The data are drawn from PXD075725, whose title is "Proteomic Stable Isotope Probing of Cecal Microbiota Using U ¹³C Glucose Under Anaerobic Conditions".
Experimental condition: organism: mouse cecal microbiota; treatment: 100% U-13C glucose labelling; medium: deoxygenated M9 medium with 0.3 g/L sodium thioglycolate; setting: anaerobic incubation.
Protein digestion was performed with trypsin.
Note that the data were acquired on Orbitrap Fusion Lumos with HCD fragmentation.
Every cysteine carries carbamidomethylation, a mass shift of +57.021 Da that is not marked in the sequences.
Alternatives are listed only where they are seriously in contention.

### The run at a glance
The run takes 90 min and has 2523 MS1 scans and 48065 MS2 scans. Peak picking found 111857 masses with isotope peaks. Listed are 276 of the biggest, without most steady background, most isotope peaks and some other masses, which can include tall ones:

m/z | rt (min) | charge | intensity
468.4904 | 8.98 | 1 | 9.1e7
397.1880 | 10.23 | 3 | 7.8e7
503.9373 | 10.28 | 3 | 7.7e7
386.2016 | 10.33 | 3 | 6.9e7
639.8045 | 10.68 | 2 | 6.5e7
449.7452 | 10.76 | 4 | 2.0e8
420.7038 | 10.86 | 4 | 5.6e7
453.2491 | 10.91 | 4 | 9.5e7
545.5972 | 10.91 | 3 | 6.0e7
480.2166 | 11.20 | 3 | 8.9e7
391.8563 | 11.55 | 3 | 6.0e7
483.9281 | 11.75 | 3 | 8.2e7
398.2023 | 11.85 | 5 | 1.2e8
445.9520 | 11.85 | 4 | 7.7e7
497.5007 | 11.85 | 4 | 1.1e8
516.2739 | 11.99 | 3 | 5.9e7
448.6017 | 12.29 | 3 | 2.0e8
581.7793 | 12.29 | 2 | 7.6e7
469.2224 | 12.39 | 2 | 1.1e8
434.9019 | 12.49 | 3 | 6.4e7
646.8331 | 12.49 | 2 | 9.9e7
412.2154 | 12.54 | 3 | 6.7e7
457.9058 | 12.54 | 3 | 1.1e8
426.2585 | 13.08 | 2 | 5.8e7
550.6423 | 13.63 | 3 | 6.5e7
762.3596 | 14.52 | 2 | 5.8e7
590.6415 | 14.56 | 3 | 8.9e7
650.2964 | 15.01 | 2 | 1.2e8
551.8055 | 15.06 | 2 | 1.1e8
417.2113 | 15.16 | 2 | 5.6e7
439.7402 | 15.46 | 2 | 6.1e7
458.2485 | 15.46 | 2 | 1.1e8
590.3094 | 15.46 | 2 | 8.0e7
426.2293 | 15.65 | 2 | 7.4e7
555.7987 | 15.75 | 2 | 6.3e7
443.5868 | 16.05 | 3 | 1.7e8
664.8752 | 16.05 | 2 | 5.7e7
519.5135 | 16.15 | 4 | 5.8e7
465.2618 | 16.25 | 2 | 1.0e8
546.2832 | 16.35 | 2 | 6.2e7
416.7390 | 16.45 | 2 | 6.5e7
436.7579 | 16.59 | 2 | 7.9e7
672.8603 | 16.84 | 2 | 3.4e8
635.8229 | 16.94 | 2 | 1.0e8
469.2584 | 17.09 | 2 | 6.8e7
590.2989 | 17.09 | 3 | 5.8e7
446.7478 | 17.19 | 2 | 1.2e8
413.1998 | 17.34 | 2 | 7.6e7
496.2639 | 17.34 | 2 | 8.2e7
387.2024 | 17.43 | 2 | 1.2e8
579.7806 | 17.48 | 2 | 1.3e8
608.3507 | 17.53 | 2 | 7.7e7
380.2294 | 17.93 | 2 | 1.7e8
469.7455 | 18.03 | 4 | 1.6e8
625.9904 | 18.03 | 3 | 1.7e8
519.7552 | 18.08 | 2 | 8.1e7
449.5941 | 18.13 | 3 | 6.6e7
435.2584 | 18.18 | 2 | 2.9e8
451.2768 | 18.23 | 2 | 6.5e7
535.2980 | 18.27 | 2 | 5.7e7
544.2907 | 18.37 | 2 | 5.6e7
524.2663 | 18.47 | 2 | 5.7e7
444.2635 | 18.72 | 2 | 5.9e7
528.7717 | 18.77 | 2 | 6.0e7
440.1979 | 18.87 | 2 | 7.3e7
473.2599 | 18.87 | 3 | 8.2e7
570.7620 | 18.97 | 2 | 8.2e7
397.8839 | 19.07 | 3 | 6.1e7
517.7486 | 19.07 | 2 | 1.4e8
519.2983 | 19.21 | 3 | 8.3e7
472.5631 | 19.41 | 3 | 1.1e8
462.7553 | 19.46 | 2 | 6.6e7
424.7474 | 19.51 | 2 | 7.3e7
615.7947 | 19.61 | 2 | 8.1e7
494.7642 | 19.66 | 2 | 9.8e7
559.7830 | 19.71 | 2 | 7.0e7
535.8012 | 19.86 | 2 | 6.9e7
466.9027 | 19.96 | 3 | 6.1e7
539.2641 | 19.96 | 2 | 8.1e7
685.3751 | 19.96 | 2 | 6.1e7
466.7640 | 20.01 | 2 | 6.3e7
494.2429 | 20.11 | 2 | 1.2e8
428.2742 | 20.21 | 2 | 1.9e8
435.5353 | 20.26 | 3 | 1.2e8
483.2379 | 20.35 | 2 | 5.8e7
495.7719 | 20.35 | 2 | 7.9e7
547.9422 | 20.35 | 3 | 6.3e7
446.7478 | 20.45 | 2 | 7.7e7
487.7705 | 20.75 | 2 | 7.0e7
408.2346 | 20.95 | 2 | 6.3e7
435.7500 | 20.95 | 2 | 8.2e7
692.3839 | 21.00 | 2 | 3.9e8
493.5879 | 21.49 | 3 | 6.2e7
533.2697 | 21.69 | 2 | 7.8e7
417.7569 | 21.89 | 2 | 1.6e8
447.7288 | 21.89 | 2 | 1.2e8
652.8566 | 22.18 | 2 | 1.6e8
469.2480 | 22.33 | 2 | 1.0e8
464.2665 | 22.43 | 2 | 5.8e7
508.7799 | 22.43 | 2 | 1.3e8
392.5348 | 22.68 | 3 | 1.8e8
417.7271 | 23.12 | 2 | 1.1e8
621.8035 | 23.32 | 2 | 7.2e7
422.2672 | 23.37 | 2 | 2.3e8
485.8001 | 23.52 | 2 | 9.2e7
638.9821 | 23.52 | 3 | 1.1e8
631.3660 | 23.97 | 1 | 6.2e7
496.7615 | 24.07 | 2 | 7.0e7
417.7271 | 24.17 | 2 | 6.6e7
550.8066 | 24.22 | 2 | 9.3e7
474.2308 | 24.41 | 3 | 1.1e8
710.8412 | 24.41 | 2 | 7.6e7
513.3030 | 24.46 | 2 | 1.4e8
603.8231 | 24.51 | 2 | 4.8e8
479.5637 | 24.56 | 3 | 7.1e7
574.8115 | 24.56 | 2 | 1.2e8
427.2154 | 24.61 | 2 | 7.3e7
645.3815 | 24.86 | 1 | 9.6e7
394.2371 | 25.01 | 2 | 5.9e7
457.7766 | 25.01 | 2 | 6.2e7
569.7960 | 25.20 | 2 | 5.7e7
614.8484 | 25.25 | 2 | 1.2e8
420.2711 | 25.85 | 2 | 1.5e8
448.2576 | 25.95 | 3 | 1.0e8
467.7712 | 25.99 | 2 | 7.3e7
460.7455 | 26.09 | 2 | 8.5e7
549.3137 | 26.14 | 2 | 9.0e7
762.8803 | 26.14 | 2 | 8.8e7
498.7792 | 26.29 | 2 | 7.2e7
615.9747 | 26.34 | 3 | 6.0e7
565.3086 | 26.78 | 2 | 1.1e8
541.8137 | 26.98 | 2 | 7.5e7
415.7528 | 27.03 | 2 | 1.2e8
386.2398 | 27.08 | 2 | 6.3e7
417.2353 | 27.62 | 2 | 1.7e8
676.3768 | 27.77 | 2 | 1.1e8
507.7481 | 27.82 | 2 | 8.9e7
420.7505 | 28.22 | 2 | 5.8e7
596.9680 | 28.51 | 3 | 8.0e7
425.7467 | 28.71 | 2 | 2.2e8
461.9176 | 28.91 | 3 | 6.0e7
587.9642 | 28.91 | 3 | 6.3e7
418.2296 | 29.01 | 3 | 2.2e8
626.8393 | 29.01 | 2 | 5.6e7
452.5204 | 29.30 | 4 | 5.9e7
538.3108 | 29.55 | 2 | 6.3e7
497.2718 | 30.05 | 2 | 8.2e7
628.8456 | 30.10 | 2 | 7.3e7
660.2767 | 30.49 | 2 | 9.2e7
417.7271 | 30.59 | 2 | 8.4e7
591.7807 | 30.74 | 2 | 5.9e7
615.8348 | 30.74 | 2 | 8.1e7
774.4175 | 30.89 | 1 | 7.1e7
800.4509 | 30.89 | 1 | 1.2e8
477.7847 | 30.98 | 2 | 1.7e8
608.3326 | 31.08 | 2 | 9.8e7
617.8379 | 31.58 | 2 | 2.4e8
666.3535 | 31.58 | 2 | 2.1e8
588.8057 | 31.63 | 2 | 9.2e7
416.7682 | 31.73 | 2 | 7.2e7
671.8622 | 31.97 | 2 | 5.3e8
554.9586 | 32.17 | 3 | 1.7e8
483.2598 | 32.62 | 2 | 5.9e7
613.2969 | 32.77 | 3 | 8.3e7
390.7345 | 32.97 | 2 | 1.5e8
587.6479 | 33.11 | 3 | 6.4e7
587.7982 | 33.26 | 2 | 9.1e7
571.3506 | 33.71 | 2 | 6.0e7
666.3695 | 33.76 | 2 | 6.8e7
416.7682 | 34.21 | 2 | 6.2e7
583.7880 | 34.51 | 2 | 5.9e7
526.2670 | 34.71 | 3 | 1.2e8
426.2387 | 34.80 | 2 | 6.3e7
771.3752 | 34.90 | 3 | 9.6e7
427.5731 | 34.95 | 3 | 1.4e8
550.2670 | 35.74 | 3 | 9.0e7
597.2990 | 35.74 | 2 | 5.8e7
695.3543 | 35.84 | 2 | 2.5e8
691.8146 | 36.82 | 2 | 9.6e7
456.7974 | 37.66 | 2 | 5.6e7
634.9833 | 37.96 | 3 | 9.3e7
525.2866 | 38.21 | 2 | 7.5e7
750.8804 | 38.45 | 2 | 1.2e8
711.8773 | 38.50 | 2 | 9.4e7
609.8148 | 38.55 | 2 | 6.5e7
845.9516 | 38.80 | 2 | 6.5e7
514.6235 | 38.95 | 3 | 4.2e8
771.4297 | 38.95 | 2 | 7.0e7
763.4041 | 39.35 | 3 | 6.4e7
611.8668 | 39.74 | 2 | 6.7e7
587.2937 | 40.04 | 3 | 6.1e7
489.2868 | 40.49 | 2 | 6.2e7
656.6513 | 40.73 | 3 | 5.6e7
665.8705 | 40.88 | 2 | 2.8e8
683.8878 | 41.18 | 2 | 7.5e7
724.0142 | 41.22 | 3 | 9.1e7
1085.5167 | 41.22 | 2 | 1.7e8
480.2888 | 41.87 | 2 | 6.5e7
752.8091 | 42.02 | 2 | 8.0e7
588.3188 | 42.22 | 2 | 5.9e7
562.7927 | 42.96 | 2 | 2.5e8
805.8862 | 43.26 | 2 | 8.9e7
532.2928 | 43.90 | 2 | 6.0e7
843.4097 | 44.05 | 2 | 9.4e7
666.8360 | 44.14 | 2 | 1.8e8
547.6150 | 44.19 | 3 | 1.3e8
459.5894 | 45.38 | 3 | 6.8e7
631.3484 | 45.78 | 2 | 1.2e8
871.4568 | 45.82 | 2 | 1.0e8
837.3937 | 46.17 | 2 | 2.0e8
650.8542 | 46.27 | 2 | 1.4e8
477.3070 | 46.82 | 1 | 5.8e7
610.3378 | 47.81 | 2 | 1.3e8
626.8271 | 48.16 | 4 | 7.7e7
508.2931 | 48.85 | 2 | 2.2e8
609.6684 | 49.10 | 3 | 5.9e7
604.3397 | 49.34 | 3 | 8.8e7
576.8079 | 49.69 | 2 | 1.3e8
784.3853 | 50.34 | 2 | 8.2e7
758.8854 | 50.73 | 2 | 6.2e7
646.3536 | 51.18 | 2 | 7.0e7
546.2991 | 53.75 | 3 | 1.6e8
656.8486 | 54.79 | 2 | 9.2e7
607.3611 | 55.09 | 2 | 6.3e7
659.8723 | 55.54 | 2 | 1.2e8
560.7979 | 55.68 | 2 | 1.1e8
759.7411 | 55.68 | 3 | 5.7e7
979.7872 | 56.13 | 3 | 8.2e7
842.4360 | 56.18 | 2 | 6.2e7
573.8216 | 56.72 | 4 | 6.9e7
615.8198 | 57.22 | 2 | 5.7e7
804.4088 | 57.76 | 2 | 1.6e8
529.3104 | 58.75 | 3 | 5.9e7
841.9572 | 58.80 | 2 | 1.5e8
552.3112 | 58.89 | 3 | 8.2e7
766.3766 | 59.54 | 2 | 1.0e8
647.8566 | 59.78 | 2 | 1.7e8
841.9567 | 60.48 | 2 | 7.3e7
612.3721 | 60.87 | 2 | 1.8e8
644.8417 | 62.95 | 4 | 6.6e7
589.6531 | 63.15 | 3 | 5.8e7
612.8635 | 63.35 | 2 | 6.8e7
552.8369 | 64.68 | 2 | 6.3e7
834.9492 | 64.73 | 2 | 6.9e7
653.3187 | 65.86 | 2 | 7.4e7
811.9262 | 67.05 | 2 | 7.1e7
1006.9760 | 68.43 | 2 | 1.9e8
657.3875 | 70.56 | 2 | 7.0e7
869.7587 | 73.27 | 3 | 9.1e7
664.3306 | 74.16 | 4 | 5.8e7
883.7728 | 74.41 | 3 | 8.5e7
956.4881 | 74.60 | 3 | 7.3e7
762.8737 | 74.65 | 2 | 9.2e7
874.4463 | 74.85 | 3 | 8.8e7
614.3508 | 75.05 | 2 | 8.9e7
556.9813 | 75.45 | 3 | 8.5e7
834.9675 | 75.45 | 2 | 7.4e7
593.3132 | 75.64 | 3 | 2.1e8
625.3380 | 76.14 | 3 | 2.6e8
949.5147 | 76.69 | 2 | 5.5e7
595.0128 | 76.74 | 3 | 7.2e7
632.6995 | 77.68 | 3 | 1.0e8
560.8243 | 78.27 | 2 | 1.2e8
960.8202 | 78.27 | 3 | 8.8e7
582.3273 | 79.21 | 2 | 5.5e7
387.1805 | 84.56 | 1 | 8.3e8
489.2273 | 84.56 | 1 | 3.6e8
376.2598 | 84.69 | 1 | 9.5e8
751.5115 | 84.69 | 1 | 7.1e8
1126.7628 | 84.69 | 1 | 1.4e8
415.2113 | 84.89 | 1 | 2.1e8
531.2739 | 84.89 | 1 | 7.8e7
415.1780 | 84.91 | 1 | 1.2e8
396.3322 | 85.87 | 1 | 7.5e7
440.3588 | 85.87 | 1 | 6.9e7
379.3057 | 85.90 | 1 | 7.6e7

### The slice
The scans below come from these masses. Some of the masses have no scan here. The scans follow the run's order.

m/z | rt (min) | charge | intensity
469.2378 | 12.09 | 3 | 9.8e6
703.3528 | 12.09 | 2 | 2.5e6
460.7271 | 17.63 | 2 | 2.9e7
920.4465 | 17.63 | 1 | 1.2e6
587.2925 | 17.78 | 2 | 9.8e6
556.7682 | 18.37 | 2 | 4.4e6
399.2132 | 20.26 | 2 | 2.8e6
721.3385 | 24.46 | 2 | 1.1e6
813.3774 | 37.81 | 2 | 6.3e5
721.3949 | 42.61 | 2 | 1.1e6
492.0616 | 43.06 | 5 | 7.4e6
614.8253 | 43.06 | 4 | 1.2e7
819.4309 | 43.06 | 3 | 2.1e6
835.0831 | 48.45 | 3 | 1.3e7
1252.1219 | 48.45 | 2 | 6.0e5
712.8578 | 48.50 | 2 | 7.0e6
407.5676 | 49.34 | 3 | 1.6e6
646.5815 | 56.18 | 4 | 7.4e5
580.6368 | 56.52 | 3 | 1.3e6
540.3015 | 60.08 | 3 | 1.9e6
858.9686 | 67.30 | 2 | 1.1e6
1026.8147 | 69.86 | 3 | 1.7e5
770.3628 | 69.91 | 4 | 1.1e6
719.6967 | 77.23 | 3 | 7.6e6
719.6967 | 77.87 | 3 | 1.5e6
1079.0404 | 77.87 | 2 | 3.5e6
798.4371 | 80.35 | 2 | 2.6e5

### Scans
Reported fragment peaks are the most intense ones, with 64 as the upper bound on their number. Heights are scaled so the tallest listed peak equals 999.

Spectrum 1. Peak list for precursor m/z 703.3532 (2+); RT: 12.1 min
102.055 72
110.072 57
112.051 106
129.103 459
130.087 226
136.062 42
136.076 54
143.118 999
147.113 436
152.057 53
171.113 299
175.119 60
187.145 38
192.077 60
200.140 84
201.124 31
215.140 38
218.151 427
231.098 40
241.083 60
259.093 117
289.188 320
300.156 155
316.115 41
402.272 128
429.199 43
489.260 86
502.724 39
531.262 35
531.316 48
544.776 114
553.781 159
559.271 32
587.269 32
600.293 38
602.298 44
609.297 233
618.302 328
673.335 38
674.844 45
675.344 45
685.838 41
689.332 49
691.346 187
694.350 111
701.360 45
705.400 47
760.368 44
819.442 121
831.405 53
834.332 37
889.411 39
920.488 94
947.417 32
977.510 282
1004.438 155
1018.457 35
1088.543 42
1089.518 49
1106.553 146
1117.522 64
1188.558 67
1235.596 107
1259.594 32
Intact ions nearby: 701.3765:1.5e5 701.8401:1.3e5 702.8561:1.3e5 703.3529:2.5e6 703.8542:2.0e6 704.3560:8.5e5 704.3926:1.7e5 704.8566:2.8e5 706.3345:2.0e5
Possible identities: {"GIEEGTKCEIAAK": 0.99}
Ions assigned:
* 143.118 = a2
* 129.103 = y1-H2O
* 147.113 = y1
* 218.151 = y2
* 618.302 = y11²⁺
* 289.188 = y3
* 171.113 = b2
* 977.510 = y9
* 609.297 = y11-H2O²⁺
* 130.087 = y1-NH3
* 691.346 = y6
* 553.781 = y10²⁺
* 1004.438 = b9
* 300.156 = b3
* 1106.553 = y10
* 402.272 = y4
* 819.442 = y7
* 259.093 = int EE
* 544.776 = y10-H2O²⁺
* 694.350 = precursor-H2O²⁺
* 1235.596 = y11
* 920.488 = y8
* 489.260 = y9²⁺
* 200.140 = y2-H2O
* 102.055 = imm(E)
* 1188.558 = b11
* 1117.522 = b10
* 241.083 = int EE-H2O
* 1089.518 = y10-NH3
* 531.316 = y5
* 675.344 = y12²⁺ 13C
* 674.844 = y12²⁺
* 429.199 = b4
* 1088.543 = y10-H2O
* 316.115 = int EEG
* 231.098 = int EE-CO
* 502.724 = b9²⁺
* 673.335 = y6-H2O
* 531.262 = int KCEI
* 559.271 = b10²⁺
* 587.269 = b6
* 1259.594 = b12
* 201.124 = y2-NH3

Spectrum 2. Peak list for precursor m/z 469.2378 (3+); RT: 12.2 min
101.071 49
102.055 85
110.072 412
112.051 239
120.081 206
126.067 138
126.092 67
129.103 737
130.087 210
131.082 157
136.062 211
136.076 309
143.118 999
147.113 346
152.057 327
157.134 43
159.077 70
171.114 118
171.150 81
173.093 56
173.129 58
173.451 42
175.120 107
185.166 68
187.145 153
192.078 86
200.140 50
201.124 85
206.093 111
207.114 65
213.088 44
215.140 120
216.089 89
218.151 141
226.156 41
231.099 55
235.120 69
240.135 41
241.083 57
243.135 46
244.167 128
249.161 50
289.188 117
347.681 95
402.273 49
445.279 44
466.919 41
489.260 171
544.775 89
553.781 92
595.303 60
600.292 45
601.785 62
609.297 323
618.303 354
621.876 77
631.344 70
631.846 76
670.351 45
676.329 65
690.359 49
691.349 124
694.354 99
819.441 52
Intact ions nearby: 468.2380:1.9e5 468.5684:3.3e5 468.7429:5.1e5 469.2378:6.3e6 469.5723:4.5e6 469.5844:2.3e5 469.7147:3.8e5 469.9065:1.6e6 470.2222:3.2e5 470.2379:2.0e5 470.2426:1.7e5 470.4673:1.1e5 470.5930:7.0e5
Same neutral mass as scan 1, in a different charge state and at about the same time. Recurring here: that scan's y2, y3, y4, y6, y7, y9²⁺, y10²⁺ and y11²⁺.
Possible identities: {"GIEEGTKCEIAAK": 0.99}
Ions assigned:
* 143.118 = a2
* 129.103 = y1-H2O
* 618.303 = y11²⁺
* 147.113 = y1
* 609.297 = y11-H2O²⁺
* 130.087 = y1-NH3
* 489.260 = y9²⁺
* 218.151 = y2
* 691.349 = y6
* 171.114 = b2
* 289.188 = y3
* 553.781 = y10²⁺
* 544.775 = y10-H2O²⁺
* 102.055 = imm(E)
* 201.124 = y2-NH3
* 819.441 = y7
* 200.140 = y2-H2O
* 402.273 = y4

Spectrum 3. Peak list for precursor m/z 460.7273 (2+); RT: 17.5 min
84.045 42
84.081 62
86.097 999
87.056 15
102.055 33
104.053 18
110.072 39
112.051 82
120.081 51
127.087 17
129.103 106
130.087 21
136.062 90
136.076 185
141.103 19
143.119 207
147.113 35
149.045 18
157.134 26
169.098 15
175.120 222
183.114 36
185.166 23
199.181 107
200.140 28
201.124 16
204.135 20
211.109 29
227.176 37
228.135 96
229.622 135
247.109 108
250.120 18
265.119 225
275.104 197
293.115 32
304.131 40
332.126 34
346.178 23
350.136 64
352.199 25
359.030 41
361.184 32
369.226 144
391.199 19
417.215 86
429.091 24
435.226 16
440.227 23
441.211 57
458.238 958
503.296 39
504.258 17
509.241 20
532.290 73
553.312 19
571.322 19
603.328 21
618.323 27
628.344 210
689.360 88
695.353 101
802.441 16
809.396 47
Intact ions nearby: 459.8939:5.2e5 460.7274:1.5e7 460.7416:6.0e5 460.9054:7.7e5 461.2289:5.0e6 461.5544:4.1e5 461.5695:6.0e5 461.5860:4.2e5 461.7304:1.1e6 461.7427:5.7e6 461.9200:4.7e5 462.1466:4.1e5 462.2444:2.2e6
Possible identities: {"EYGIPADR": 0.99}
Ions assigned:
* 86.097 = imm(L/I)
* 458.238 = y4
* 265.119 = a2
* 175.120 = y1
* 628.344 = y6
* 275.104 = b2-H2O
* 136.076 = imm(Y)
* 229.622 = y4²⁺
* 350.136 = b3
* 441.211 = y4-NH3
* 84.045 = imm(E-H2O)
* 332.126 = b3-H2O
* 102.055 = a1
* 361.184 = y3
* 293.115 = b2
* 440.227 = y4-H2O
* 141.103 = int PA-CO
* 553.312 = y5-H2O
* 571.322 = y5
* 169.098 = int PA

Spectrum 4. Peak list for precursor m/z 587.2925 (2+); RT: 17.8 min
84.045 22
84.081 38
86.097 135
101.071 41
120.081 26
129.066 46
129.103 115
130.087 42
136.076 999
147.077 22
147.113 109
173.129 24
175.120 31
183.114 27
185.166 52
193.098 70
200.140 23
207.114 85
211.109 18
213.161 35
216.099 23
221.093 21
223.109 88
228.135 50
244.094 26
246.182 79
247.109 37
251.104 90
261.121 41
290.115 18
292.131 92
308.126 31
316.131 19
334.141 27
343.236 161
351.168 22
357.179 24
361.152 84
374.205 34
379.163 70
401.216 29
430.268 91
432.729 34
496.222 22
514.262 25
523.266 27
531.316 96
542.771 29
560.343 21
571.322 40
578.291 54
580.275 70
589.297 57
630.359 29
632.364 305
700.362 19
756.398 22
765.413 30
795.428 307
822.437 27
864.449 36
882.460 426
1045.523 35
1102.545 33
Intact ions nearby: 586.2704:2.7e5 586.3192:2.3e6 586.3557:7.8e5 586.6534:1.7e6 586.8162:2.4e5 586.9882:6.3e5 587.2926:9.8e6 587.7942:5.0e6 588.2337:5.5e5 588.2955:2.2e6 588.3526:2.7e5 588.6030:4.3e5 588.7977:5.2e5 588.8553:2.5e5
Possible identities: {"AGYSYTTSPVK": 0.99}
Ions assigned:
* 136.076 = imm(Y)
* 882.460 = y8
* 795.428 = y7
* 632.364 = y6
* 343.236 = y3
* 129.103 = y1-H2O
* 147.113 = y1
* 531.316 = y5
* 292.131 = b3
* 430.268 = y4
* 251.104 = int YS
* 223.109 = int YS-CO
* 361.152 = b4-H2O
* 246.182 = y2
* 193.098 = int GY-CO
* 379.163 = b4
* 578.291 = precursor-H2O²⁺
* 129.066 = b2
* 130.087 = y1-NH3
* 101.071 = a2
* 84.081 = imm(K-NH3)
* 864.449 = y8-H2O
* 1045.523 = y9
* 432.729 = y8-H2O²⁺
* 1102.545 = y10
* 308.126 = int GYS
* 542.771 = y10-H2O²⁺
* 523.266 = y9²⁺
* 514.262 = y9-H2O²⁺
* 351.168 = a4
* 221.093 = int GY
* 290.115 = int GYS-H2O

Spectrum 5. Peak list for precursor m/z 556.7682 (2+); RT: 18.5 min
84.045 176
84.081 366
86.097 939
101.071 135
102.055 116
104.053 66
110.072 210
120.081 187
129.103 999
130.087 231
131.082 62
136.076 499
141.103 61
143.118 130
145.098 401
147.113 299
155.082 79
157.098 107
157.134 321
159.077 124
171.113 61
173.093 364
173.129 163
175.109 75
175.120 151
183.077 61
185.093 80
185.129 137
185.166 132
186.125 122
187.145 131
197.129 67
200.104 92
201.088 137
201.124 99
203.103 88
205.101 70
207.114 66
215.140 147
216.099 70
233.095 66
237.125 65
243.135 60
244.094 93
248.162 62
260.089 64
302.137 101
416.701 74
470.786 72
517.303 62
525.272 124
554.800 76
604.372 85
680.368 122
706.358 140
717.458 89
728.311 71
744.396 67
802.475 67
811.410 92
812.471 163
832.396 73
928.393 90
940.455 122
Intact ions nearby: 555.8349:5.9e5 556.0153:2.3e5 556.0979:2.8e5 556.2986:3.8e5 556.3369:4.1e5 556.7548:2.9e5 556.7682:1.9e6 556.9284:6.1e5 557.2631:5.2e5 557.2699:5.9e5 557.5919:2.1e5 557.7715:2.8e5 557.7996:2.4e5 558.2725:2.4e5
Possible identities: {"TAEMYAEAVK": 0.99}
Ions assigned:
* 129.103 = y1-H2O
* 136.076 = imm(Y)
* 145.098 = a2
* 84.081 = imm(K-NH3)
* 173.093 = b2
* 147.113 = y1
* 130.087 = y1-NH3
* 84.045 = imm(E-H2O)
* 940.455 = y8
* 680.368 = y6
* 102.055 = imm(E)
* 302.137 = b3
* 811.410 = y7
* 155.082 = b2-H2O
* 104.053 = imm(M)
* 517.303 = y5

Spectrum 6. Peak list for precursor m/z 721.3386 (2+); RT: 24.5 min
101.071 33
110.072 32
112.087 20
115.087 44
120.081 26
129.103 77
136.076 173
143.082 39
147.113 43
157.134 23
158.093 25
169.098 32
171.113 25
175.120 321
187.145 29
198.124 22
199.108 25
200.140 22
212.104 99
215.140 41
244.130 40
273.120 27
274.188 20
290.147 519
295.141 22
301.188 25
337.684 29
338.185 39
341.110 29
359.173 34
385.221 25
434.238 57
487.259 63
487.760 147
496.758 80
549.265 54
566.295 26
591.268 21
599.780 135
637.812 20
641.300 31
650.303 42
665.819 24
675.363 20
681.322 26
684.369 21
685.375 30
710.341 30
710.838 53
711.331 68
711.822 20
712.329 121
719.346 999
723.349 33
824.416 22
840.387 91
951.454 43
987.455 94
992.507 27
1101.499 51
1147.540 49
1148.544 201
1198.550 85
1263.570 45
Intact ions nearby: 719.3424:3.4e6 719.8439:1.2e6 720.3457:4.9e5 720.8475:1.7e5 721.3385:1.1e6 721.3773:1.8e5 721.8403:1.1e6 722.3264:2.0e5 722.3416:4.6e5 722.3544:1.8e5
Possible identities: {"AATPNFQYDASTR": 0.99}
Ions assigned:
* 175.120 = y1
* 136.076 = imm(Y)
* 599.780 = y10²⁺
* 712.329 = y6
* 987.455 = y8
* 840.387 = y7
* 1198.550 = y10
* 434.238 = y4
* 549.265 = y5
* 1101.499 = y9
* 115.087 = a2
* 650.303 = y11²⁺
* 244.130 = b3
* 143.082 = b2
* 359.173 = int PNF
* 101.071 = imm(Q)
* 641.300 = y11-H2O²⁺
* 120.081 = imm(F)
* 158.093 = y1-NH3
* 591.268 = y10-NH3²⁺
* 112.087 = imm(R-NH3)

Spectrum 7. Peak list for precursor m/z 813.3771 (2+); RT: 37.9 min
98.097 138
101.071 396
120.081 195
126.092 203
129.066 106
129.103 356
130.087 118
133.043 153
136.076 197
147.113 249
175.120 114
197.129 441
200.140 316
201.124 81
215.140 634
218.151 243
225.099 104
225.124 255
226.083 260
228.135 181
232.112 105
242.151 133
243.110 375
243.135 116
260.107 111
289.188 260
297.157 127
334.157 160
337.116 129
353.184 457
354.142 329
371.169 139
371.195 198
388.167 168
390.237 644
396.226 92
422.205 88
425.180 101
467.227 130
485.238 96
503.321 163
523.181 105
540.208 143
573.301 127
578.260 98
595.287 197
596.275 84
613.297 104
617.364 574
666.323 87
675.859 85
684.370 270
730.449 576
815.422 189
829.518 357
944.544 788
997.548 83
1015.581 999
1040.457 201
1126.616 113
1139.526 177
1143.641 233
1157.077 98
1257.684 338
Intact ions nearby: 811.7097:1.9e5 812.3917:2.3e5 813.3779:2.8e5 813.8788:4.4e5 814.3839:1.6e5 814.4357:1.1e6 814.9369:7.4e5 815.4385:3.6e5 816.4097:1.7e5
Possible identities: {"NLCVVGDDDQSIYK": 0.40, "NICVVGDDDQSIYK": 0.40, "none of these": 0.20}
Ions assigned for the first candidate:
* 101.071 = imm(Q)
* 129.103 = y1-H2O
* 200.140 = a2
* 147.113 = y1
* 1040.457 = y9
* 136.076 = imm(Y)
* 228.135 = b2
* 1139.526 = y10
* 388.167 = b3
* 133.043 = imm(C(cam))
* 130.087 = y1-NH3

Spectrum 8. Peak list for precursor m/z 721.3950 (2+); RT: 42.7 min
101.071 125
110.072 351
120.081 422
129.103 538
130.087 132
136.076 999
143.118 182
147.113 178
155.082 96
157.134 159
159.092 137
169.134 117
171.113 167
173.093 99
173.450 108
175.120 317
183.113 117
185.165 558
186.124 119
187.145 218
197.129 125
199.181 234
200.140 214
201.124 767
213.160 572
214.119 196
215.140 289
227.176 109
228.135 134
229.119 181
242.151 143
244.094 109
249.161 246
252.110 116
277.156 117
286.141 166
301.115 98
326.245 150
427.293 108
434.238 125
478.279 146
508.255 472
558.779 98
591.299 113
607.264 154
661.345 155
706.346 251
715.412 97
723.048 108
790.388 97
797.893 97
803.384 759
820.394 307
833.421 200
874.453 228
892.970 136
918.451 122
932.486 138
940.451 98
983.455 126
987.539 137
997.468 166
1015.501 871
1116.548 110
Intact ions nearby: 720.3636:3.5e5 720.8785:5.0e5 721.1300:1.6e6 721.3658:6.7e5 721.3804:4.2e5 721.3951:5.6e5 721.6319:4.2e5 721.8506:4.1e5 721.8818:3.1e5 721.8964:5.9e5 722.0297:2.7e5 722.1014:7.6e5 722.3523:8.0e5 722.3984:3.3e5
Possible identities: {"IVLTPGAEGMGGAIR": 0.99}
Ions assigned:
* 1015.501 = y11
* 213.160 = b2
* 185.165 = a2
* 508.255 = y11²⁺
* 175.120 = y1
* 661.345 = y7
* 326.245 = b3
* 242.151 = int GAI
* 918.451 = y10
* 1116.548 = y12
* 427.293 = b4
* 558.779 = y12²⁺
* 790.388 = y8

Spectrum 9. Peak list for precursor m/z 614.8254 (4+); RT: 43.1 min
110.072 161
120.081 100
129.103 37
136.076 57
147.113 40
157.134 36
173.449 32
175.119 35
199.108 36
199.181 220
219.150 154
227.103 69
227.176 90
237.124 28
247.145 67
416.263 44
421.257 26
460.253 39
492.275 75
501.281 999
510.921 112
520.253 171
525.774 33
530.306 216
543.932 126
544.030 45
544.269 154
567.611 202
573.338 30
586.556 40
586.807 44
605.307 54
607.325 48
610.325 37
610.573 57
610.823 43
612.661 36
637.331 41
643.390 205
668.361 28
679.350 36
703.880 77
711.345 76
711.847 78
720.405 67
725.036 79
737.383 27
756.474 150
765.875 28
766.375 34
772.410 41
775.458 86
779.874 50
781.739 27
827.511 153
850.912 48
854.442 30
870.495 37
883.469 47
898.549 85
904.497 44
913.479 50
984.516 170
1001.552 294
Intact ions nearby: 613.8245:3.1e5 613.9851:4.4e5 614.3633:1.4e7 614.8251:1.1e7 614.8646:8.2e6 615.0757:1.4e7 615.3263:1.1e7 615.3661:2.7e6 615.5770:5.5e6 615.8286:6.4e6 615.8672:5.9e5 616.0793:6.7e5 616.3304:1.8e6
Possible identities: {"LGIHTDIYHANEGHAALLNLQR": 0.99}
Ions assigned:
* 199.181 = int LL-CO
* 530.306 = y4
* 643.390 = y5
* 567.611 = b16³⁺
* 520.253 = b14³⁺
* 110.072 = imm(H)
* 544.269 = b15³⁺ 13C
* 827.511 = y7
* 756.474 = y6
* 543.932 = b15³⁺
* 227.176 = int LL
* 898.549 = y8
* 725.036 = y19³⁺
* 711.847 = b13²⁺ 13C
* 703.880 = y13²⁺
* 711.345 = b13²⁺
* 136.076 = imm(Y)
* 610.573 = precursor-NH3⁴⁺
* 605.307 = b17³⁺
* 913.479 = b8
* 779.874 = b14²⁺
* 850.912 = b16²⁺
* 607.325 = y16³⁺
* 544.030 = y19⁴⁺
* 586.807 = y21⁴⁺ 13C
* 416.263 = y3
* 610.823 = precursor-NH3⁴⁺ 13C
* 637.331 = b6
* 772.410 = y14²⁺
* 586.556 = y21⁴⁺
* 610.325 = precursor-H2O⁴⁺
* 679.350 = y18³⁺
* 175.119 = y1
* 525.774 = b9²⁺
* 668.361 = y12²⁺
* 781.739 = y21³⁺
* 421.257 = b4

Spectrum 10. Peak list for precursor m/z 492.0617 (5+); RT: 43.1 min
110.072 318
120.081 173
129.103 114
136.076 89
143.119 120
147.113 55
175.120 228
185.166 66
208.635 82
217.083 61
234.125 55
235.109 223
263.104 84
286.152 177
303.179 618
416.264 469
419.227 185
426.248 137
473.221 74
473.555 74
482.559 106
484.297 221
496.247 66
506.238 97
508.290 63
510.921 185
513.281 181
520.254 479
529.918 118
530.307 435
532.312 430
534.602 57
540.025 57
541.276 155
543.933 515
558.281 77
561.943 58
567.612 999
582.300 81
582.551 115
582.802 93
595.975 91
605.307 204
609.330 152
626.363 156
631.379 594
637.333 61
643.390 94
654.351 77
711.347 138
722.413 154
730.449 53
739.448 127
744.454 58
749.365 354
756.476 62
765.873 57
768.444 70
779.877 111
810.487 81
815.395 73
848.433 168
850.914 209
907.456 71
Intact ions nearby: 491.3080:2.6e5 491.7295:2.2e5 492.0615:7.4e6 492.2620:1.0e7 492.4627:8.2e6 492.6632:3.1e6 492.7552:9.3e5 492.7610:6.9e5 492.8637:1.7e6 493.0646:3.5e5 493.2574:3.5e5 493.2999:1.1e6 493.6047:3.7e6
The same neutral mass as scan 9, at another charge and at about the same time. The peaks in common include that scan's b16²⁺, b16³⁺, b17³⁺, y1, y3, y4, y5 and y6.
Possible identities: {"LGIHTDIYHANEGHAALLNLQR": 0.90}
Ions assigned:
* 567.612 = b16³⁺
* 303.179 = y2
* 543.933 = b15³⁺
* 520.254 = b14³⁺
* 416.264 = y3
* 530.307 = y4
* 110.072 = imm(H)
* 175.120 = y1
* 850.914 = b16²⁺
* 605.307 = b17³⁺
* 513.281 = y4-NH3
* 286.152 = y2-NH3
* 626.363 = y5-NH3
* 711.347 = b13²⁺
* 739.448 = y6-NH3
* 143.119 = a2
* 779.877 = b14²⁺
* 643.390 = y5
* 136.076 = imm(Y)
* 208.635 = y3²⁺
* 810.487 = y7-NH3
* 815.395 = b15²⁺
* 907.456 = b17²⁺
* 756.476 = y6
* 637.333 = b6
* 217.083 = int TD

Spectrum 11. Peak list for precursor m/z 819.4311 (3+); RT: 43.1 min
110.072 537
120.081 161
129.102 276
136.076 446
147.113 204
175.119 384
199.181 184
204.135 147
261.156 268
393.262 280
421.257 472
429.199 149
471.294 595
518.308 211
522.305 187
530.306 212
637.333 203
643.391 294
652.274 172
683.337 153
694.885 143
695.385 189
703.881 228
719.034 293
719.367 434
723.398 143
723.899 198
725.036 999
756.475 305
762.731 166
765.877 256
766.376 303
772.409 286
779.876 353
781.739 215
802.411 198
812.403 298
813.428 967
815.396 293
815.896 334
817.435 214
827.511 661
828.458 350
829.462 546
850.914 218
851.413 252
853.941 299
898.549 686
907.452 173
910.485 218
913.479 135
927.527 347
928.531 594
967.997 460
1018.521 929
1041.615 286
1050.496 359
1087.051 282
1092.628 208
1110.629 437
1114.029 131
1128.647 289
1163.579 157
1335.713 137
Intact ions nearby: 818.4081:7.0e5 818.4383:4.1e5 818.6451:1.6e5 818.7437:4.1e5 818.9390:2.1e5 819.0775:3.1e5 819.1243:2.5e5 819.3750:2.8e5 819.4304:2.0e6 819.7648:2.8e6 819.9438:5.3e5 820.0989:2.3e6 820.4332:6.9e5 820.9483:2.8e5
Same neutral mass as scan 10, at another charge and at about the same time. Shared peaks include scan 10's b14²⁺, b15²⁺, b16²⁺, b17²⁺, y1, y4, y5 and y6.
Possible identities: {"LGIHTDIYHANEGHAALLNLQR": 0.99}
Ions assigned:
* 725.036 = y19³⁺
* 813.428 = precursor-H2O³⁺
* 1018.521 = y18²⁺
* 898.549 = y8
* 827.511 = y7
* 110.072 = imm(H)
* 421.257 = b4
* 967.997 = y17²⁺
* 136.076 = imm(Y)
* 175.119 = y1
* 779.876 = b14²⁺
* 815.896 = b15²⁺ 13C
* 756.475 = y6
* 853.941 = y15²⁺
* 643.391 = y5
* 815.396 = b15²⁺
* 772.409 = y14²⁺
* 1087.051 = y19²⁺
* 393.262 = a4
* 851.413 = b16²⁺ 13C
* 703.881 = y13²⁺
* 910.485 = y16²⁺
* 850.914 = b16²⁺
* 781.739 = y21³⁺
* 530.306 = y4
* 518.308 = y9²⁺
* 1092.628 = y10
* 637.333 = b6
* 522.305 = b5
* 907.452 = b17²⁺
* 762.731 = y20³⁺
* 1335.713 = y12
* 913.479 = b8

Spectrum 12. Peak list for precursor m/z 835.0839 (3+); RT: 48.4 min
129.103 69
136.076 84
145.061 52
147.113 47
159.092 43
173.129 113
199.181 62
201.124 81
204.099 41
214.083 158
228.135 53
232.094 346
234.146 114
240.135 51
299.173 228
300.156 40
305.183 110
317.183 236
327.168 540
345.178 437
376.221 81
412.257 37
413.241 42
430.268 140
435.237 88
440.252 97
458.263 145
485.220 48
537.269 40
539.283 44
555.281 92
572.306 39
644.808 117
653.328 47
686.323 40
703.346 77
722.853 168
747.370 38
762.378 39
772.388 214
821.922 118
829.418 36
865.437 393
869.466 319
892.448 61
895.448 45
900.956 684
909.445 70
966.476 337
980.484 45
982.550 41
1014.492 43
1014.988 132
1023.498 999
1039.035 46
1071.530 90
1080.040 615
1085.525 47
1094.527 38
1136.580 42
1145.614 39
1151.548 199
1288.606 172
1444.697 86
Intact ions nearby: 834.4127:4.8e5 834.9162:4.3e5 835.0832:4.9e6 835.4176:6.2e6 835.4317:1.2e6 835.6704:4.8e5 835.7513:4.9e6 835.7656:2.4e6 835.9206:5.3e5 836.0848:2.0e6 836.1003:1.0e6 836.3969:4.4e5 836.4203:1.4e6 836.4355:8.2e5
Possible identities: {"SGSIINMASVVGVHGNAGQANYAASK": 0.99}
Ions assigned:
* 1023.498 = y21²⁺
* 900.956 = y19²⁺
* 1080.040 = y22²⁺
* 327.168 = y6²⁺
* 345.178 = b4
* 865.437 = y18²⁺
* 232.094 = b3
* 966.476 = y20²⁺
* 317.183 = a4
* 772.388 = y16²⁺
* 1151.548 = y12
* 1288.606 = y13
* 722.853 = y15²⁺
* 214.083 = b3-H2O
* 458.263 = b5
* 430.268 = a5
* 1014.988 = y21-NH3²⁺
* 821.922 = y17²⁺
* 644.808 = y13²⁺
* 234.146 = y2
* 173.129 = int SI-CO
* 305.183 = y3
* 440.252 = b5-H2O
* 555.281 = b6-NH3
* 1071.530 = y22-NH3²⁺
* 1444.697 = y15
* 136.076 = imm(Y)
* 201.124 = int SI
* 376.221 = y4
* 703.346 = b7
* 909.445 = y9
* 129.103 = y1-H2O
* 892.448 = y19-NH3²⁺
* 228.135 = int IN
* 145.061 = b2
* 147.113 = y1
* 653.328 = y6
* 980.484 = y10
* 539.283 = y5
* 1014.492 = y21-H2O²⁺
* 1136.580 = y23²⁺
* 204.099 = a3
* 686.323 = b7-NH3
* 572.306 = b6
* 1094.527 = y11
* 829.418 = precursor-NH3³⁺

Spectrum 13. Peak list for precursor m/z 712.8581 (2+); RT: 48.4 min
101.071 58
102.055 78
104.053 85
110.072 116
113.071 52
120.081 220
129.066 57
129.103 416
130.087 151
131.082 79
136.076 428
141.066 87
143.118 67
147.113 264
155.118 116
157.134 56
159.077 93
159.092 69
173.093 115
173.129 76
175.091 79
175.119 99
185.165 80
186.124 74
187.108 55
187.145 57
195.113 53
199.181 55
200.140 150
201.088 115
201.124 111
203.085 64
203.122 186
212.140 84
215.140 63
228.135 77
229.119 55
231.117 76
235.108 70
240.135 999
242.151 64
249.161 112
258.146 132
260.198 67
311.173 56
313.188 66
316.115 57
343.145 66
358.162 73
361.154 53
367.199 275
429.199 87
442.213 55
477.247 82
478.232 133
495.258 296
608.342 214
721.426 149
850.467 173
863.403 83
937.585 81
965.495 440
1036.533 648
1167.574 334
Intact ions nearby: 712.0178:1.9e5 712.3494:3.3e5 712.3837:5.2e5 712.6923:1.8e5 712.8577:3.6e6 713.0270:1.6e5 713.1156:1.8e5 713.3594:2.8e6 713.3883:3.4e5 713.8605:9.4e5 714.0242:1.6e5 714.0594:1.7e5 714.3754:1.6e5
Possible identities: {"GTVMADELIQGYK": 0.99}
Ions assigned:
* 240.135 = b3-H2O
* 1036.533 = y9
* 965.495 = y8
* 136.076 = imm(Y)
* 129.103 = y1-H2O
* 1167.574 = y10
* 495.258 = y4
* 367.199 = y3
* 147.113 = y1
* 608.342 = y5
* 203.122 = int VM-CO
* 850.467 = y7
* 130.087 = y1-NH3
* 721.426 = y6
* 478.232 = y4-NH3
* 258.146 = b3
* 201.124 = int TV
* 159.077 = b2
* 429.199 = int ADEL
* 141.066 = b2-H2O
* 104.053 = imm(M)
* 477.247 = y4-H2O
* 175.091 = int MA-CO
* 131.082 = a2
* 102.055 = imm(E)
* 231.117 = int VM
* 173.129 = int TV-CO
* 358.162 = int DEL
* 242.151 = int IQ
* 203.085 = int MA
* 101.071 = imm(Q)
* 316.115 = int ADE
* 442.213 = b5-H2O

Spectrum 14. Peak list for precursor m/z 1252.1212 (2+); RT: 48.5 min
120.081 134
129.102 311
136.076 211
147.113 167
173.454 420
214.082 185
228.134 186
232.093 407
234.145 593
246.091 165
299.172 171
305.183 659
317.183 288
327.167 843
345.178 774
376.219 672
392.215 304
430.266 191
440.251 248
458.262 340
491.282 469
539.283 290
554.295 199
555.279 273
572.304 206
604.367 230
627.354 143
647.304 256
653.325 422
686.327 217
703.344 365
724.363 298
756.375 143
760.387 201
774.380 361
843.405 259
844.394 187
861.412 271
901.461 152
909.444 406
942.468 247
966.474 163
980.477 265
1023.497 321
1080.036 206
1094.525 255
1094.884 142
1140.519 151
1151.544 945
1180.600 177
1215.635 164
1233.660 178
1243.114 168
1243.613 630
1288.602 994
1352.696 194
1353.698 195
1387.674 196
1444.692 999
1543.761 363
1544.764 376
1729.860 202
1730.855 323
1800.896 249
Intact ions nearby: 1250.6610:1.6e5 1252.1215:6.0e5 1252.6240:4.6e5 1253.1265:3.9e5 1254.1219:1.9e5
Same neutral mass as scan 12, in a different charge state and at about the same time. Shared peaks include that scan's y10, y11, y12, y13, y15, y20²⁺, y21²⁺ and y22²⁺.
Possible identities: {"SGSIINMASVVGVHGNAGQANYAASK": 0.99}
Ions assigned:
* 1444.692 = y15
* 1288.602 = y13
* 1151.544 = y12
* 327.167 = b4-H2O
* 345.178 = b4
* 376.219 = y4
* 305.183 = y3
* 1243.613 = precursor-NH3²⁺
* 234.145 = y2
* 653.325 = y6
* 232.093 = b3
* 909.444 = y9
* 1544.764 = y16 13C
* 703.344 = b7
* 1543.761 = y16
* 774.380 = b8
* 458.262 = b5
* 1730.855 = y18 13C
* 1023.497 = y21²⁺
* 129.102 = y1-H2O
* 724.363 = y7
* 539.283 = y5
* 317.183 = a4
* 555.279 = b6-NH3
* 861.412 = b9
* 980.477 = y10
* 843.405 = b9-H2O
* 1094.525 = y11
* 1800.896 = y19
* 440.251 = b5-H2O
* 942.468 = b10-H2O
* 136.076 = imm(Y)
* 572.304 = b6
* 1080.036 = y22²⁺
* 1729.860 = y18
* 554.295 = b6-H2O
* 1387.674 = y14
* 1353.698 = b14 13C
* 1352.696 = b14
* 430.266 = a5
* 844.394 = b9-NH3
* 228.134 = int IN
* 214.082 = b3-H2O
* 1243.114 = precursor-H2O²⁺
* 147.113 = y1
* 246.091 = int NM
* 1215.635 = b13
* 966.474 = y20²⁺
* 756.375 = b8-H2O

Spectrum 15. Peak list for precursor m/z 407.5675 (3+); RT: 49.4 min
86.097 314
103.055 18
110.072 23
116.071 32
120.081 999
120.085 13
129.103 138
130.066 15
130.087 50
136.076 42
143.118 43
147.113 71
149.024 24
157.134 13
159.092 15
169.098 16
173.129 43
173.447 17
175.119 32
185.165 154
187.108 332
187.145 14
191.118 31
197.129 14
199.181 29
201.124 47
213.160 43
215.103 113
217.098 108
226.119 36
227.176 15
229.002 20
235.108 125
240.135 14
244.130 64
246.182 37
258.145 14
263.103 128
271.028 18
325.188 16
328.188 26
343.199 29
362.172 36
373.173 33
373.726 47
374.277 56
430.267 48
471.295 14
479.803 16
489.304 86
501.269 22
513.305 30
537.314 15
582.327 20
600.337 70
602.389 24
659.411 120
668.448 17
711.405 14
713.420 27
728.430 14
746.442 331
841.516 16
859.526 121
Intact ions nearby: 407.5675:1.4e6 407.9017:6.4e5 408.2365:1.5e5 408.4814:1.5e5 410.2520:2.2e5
Possible identities: {"FDVLSGLDKVK": 0.99}
Ions assigned:
* 120.081 = imm(F)
* 187.108 = int DV-CO
* 746.442 = y7
* 86.097 = imm(L/I)
* 185.165 = int VL-CO
* 129.103 = y1-H2O
* 263.103 = b2
* 235.108 = a2
* 859.526 = y8
* 659.411 = y6
* 215.103 = int DV
* 489.304 = y4
* 147.113 = y1
* 244.130 = int DK
* 374.277 = y3
* 130.087 = y1-NH3
* 430.267 = y8²⁺
* 373.726 = y7²⁺
* 201.124 = int LS
* 213.160 = int VL
* 173.129 = int LS-CO
* 246.182 = y2
* 362.172 = b3
* 373.173 = int SGLD
* 343.199 = int DKV
* 328.188 = int DVL
* 602.389 = y5
* 841.516 = y8-H2O
* 479.803 = y9²⁺
* 537.314 = y10²⁺
* 728.430 = y7-H2O
* 471.295 = y4-H2O
* 240.135 = int LSG-H2O
* 258.145 = int LSG

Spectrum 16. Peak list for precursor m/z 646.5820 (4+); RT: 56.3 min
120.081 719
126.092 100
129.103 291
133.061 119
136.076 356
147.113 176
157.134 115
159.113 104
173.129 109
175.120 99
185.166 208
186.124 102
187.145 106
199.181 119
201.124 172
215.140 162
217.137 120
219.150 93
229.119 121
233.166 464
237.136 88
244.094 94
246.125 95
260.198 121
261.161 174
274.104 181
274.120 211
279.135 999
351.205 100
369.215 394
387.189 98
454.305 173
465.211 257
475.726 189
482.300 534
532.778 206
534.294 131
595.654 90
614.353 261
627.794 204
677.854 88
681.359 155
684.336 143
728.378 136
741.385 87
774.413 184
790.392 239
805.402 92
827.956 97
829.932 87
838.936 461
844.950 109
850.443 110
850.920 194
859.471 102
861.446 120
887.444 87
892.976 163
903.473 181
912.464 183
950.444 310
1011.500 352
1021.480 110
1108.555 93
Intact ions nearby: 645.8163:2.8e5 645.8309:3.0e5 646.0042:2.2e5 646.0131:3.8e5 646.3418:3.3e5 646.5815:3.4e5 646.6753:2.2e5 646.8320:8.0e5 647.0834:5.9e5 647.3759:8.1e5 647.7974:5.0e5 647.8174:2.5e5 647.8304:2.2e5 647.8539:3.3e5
Possible identities: {"YRLDHEDPIDILEIDNTEVRK": 0.90}
Ions assigned:
* 136.076 = imm(Y)
* 129.103 = y1-H2O
* 465.211 = b7²⁺
* 627.794 = b10²⁺
* 147.113 = y1
* 684.336 = b11²⁺
* 229.119 = b5³⁺
* 861.446 = y7
* 827.956 = y14²⁺
* 805.402 = b13²⁺

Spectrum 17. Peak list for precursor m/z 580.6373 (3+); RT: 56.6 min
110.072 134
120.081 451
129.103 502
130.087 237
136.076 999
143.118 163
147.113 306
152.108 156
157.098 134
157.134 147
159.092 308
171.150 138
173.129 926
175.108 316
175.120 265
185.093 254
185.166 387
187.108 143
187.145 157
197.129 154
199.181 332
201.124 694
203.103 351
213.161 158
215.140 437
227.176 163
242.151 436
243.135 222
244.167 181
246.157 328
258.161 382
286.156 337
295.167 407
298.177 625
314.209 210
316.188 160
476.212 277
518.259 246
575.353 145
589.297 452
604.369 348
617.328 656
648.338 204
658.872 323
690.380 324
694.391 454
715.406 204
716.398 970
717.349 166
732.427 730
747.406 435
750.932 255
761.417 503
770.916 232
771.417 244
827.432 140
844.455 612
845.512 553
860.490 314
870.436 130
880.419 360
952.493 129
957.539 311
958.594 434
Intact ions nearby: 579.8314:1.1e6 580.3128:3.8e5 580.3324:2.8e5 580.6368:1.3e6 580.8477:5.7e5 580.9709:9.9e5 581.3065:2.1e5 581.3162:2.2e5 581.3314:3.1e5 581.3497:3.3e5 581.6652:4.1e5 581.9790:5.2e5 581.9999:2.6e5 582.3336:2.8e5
Possible identities: unidentified

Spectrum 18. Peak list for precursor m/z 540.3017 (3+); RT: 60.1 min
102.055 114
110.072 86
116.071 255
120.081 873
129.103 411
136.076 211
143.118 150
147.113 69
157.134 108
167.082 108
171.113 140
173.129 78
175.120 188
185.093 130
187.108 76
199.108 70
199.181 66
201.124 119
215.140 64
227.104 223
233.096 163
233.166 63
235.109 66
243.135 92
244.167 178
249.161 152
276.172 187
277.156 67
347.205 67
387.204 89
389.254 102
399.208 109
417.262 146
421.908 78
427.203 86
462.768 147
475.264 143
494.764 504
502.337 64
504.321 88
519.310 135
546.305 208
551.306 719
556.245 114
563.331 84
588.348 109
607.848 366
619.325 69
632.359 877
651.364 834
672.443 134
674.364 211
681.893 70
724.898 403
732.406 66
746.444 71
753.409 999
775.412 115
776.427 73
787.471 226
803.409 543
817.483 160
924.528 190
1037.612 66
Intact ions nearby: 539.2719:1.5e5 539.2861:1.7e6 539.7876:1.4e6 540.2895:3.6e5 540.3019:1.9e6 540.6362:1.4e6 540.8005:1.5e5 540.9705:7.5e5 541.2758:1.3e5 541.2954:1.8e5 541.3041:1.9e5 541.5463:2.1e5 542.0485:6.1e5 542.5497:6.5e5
Possible identities: {"LGFSILGTGEELARR": 0.99}
Ions assigned:
* 753.409 = y14²⁺
* 120.081 = imm(F)
* 651.364 = y12²⁺
* 551.306 = y10²⁺
* 494.764 = y9²⁺
* 724.898 = y13²⁺
* 607.848 = y11²⁺
* 175.120 = y1
* 143.118 = a2
* 171.113 = b2
* 201.124 = int SI
* 102.055 = imm(E)
* 243.135 = int EL
* 387.204 = b4-H2O
* 173.129 = int SI-CO
* 235.109 = int FS
* 215.140 = int EL-CO

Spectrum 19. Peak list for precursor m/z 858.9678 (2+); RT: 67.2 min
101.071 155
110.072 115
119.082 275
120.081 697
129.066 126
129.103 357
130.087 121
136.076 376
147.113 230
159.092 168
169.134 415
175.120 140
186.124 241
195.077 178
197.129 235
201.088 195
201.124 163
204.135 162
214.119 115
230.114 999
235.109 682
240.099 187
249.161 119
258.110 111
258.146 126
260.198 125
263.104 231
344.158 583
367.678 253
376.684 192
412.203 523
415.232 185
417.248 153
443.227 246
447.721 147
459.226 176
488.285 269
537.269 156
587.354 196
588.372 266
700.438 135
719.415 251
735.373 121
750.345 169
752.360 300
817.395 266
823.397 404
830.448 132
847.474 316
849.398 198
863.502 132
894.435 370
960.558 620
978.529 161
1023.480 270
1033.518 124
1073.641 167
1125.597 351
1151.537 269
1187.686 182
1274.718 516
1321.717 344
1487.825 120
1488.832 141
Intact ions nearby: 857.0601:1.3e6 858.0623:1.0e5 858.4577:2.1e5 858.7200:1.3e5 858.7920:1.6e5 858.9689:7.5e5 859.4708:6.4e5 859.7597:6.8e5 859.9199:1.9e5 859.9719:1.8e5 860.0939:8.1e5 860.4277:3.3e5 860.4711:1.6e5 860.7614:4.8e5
Possible identities: {"TQNVSNIIQMGGTILK": 0.99}
Ions assigned:
* 230.114 = b2
* 960.558 = y9
* 344.158 = b3
* 1274.718 = y12
* 129.103 = y1-H2O
* 847.474 = y8
* 588.372 = y6
* 719.415 = y7
* 443.227 = b4
* 147.113 = y1
* 415.232 = y8-H2O²⁺
* 1187.686 = y11
* 1073.641 = y10
* 101.071 = imm(Q)
* 1488.832 = y14 13C
* 830.448 = y8-NH3
* 260.198 = y2
* 130.087 = y1-NH3
* 1487.825 = y14

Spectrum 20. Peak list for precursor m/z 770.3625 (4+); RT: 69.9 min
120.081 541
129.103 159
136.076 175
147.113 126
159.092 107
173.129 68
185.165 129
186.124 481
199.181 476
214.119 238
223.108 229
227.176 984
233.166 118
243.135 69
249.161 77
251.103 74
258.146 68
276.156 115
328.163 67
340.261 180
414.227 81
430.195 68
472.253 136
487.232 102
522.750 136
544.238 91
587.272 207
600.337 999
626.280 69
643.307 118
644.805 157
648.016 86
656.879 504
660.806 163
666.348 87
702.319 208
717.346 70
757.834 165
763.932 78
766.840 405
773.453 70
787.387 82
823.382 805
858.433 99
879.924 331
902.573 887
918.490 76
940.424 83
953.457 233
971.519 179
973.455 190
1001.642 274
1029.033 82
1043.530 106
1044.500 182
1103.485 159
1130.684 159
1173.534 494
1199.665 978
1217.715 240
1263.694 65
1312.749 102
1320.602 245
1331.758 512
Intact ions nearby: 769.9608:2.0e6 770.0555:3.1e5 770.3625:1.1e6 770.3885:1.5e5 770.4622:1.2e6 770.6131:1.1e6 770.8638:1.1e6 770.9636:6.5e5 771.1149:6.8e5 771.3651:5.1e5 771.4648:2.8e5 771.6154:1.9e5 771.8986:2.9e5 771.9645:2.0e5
Possible identities: {"AWRPEFADAEFILEDGKYNCGYAVEK": 0.99}
Ions assigned:
* 823.382 = y14²⁺
* 120.081 = imm(F)
* 1173.534 = b10
* 766.840 = y13²⁺
* 879.924 = y15²⁺
* 1320.602 = b11
* 953.457 = y16²⁺
* 702.319 = y12²⁺
* 587.272 = b10²⁺
* 973.455 = b8
* 1044.500 = b9
* 136.076 = imm(Y)
* 757.834 = y13-H2O²⁺
* 660.806 = b11²⁺
* 1103.485 = y9
* 129.103 = y1-H2O
* 644.805 = y11²⁺
* 522.750 = b9²⁺
* 147.113 = y1
* 276.156 = y2
* 159.092 = imm(W)
* 487.232 = b8²⁺
* 858.433 = b7
* 666.348 = y6
* 940.424 = y8
* 787.387 = b6
* 414.227 = b3
* 717.346 = b12²⁺
* 430.195 = int EDGK
* 258.146 = y2-H2O
Probably mixed in: IIIPSEIQSVAGLAK, 2+, precursor 769.96. Ions: b2 227.176, b3 340.261, y8 773.453, y12 1199.665, y13 1312.749

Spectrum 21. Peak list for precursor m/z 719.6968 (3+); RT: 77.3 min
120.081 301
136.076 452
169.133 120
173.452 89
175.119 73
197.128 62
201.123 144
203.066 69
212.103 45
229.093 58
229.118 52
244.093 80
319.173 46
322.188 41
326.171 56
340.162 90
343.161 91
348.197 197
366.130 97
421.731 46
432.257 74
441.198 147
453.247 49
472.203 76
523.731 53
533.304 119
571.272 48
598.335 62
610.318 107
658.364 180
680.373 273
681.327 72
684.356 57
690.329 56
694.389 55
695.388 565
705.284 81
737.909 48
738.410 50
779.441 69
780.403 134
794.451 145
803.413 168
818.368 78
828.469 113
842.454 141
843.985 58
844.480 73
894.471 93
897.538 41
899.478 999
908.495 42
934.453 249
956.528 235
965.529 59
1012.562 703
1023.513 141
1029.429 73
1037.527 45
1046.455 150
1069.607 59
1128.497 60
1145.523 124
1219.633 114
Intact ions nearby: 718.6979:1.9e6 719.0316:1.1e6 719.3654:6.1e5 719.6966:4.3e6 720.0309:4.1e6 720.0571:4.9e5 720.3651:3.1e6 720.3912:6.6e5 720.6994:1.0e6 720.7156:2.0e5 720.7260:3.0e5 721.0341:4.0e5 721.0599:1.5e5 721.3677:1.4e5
Possible identities: {"SDYPNQINNVIGFPYIFR": 0.90, "SDYPNQINNVLGFPYIFR": 0.10}
Ions assigned for the first candidate:
* 899.478 = y7
* 1012.562 = y8
* 695.388 = y5
* 136.076 = imm(Y)
* 120.081 = imm(F)
* 348.197 = y5²⁺
* 1046.455 = b9
* 842.454 = y6
* 1145.523 = b10
* 366.130 = b3
* 340.162 = int PNQ
* 705.284 = b6
* 818.368 = b7
* 1029.429 = b9-NH3
* 175.119 = y1
* 681.327 = int PNQINN
* 203.066 = b2
* 598.335 = y4
* 1128.497 = b10-NH3
* 229.093 = int NN
* 453.247 = int PNQI
* 421.731 = y6²⁺
* 212.103 = int PN
* 322.188 = y2

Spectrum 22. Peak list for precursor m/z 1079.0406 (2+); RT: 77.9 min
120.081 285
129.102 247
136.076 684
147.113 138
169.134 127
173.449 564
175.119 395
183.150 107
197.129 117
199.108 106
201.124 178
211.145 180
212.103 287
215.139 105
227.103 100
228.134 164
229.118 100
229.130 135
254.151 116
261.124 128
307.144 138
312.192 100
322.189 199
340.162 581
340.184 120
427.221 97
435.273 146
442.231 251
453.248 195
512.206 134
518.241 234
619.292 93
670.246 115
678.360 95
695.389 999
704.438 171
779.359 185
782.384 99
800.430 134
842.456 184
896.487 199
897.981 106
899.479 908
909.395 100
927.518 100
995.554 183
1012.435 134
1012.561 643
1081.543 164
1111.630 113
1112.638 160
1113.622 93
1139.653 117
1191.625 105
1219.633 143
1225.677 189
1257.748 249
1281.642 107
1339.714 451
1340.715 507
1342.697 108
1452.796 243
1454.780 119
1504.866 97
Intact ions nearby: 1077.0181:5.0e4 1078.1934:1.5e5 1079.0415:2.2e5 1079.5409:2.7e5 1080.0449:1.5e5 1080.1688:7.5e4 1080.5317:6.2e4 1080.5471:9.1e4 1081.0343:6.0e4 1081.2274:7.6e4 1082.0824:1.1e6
Same neutral mass as scan 21, at another charge. Recurring here: that scan's y1, y2, y5, y6, y7 and y8.
Possible identities: {"SDYPNQINNVIGFPYIFR": 0.90, "SDYPNQINNVLGFPYIFR": 0.10}
Ions assigned for the first candidate:
* 695.389 = y5
* 899.479 = y7
* 136.076 = imm(Y)
* 1012.561 = y8
* 340.162 = int PNQ
* 1340.715 = y11 13C
* 1339.714 = y11
* 175.119 = y1
* 212.103 = int PN
* 120.081 = imm(F)
* 1452.796 = y12
* 896.487 = y15²⁺
* 322.189 = y2
* 453.248 = int PNQI
* 1225.677 = y10
* 842.456 = y6
* 228.134 = int IN
* 435.273 = y3
* 261.124 = int YP
* 1111.630 = y9
* 678.360 = y5-NH3

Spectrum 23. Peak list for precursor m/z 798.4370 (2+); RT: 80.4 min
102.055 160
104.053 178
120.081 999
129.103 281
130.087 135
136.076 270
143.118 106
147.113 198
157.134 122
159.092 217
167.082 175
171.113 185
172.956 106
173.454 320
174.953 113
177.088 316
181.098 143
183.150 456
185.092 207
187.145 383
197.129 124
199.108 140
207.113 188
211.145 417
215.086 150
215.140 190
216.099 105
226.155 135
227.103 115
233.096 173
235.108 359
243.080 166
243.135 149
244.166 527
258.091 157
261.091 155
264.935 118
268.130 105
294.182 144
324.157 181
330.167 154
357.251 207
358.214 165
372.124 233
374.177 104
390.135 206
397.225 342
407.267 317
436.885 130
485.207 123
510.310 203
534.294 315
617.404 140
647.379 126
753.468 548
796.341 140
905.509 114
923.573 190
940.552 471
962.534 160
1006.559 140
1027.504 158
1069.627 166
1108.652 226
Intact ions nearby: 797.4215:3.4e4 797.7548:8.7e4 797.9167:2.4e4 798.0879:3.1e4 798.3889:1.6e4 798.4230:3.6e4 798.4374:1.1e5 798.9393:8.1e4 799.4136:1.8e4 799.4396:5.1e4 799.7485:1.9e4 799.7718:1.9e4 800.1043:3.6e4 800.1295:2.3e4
Possible identities: {"TIDFLTGVVFALDGK": 0.90}
Ions assigned:
* 120.081 = imm(F)
* 187.145 = a2
* 129.103 = y1-H2O
* 147.113 = y1
* 215.140 = b2
* 330.167 = b3
* 1006.559 = y10
* 130.087 = y1-NH3
* 197.129 = b2-H2O
* 905.509 = y9

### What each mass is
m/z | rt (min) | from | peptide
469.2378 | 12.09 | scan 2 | GIEEGTKCEIAAK
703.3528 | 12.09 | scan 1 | GIEEGTKCEIAAK
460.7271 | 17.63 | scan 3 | EYGIPADR
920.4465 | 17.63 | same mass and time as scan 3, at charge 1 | EYGIPADR
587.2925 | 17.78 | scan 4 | AGYSYTTSPVK
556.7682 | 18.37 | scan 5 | TAEMYAEAVK
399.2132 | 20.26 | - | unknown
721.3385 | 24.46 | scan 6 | AATPNFQYDASTR
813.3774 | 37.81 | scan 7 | NLCVVGDDDQSIYK (only a guess)
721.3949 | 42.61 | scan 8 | IVLTPGAEGMGGAIR
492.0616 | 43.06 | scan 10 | LGIHTDIYHANEGHAALLNLQR
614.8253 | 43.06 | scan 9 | LGIHTDIYHANEGHAALLNLQR
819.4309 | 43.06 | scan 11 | LGIHTDIYHANEGHAALLNLQR
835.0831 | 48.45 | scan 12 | SGSIINMASVVGVHGNAGQANYAASK
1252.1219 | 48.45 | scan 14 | SGSIINMASVVGVHGNAGQANYAASK
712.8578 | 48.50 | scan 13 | GTVMADELIQGYK
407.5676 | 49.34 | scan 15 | FDVLSGLDKVK
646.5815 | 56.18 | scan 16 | YRLDHEDPIDILEIDNTEVRK
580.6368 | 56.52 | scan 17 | unknown
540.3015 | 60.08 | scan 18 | LGFSILGTGEELARR
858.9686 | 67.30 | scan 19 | TQNVSNIIQMGGTILK
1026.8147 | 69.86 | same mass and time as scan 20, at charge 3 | AWRPEFADAEFILEDGKYNCGYAVEK
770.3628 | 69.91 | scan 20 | AWRPEFADAEFILEDGKYNCGYAVEK
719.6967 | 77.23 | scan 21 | SDYPNQINNVIGFPYIFR
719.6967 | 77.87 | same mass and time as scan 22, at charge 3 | SDYPNQINNVIGFPYIFR
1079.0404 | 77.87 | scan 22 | SDYPNQINNVIGFPYIFR
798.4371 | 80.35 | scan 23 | TIDFLTGVVFALDGK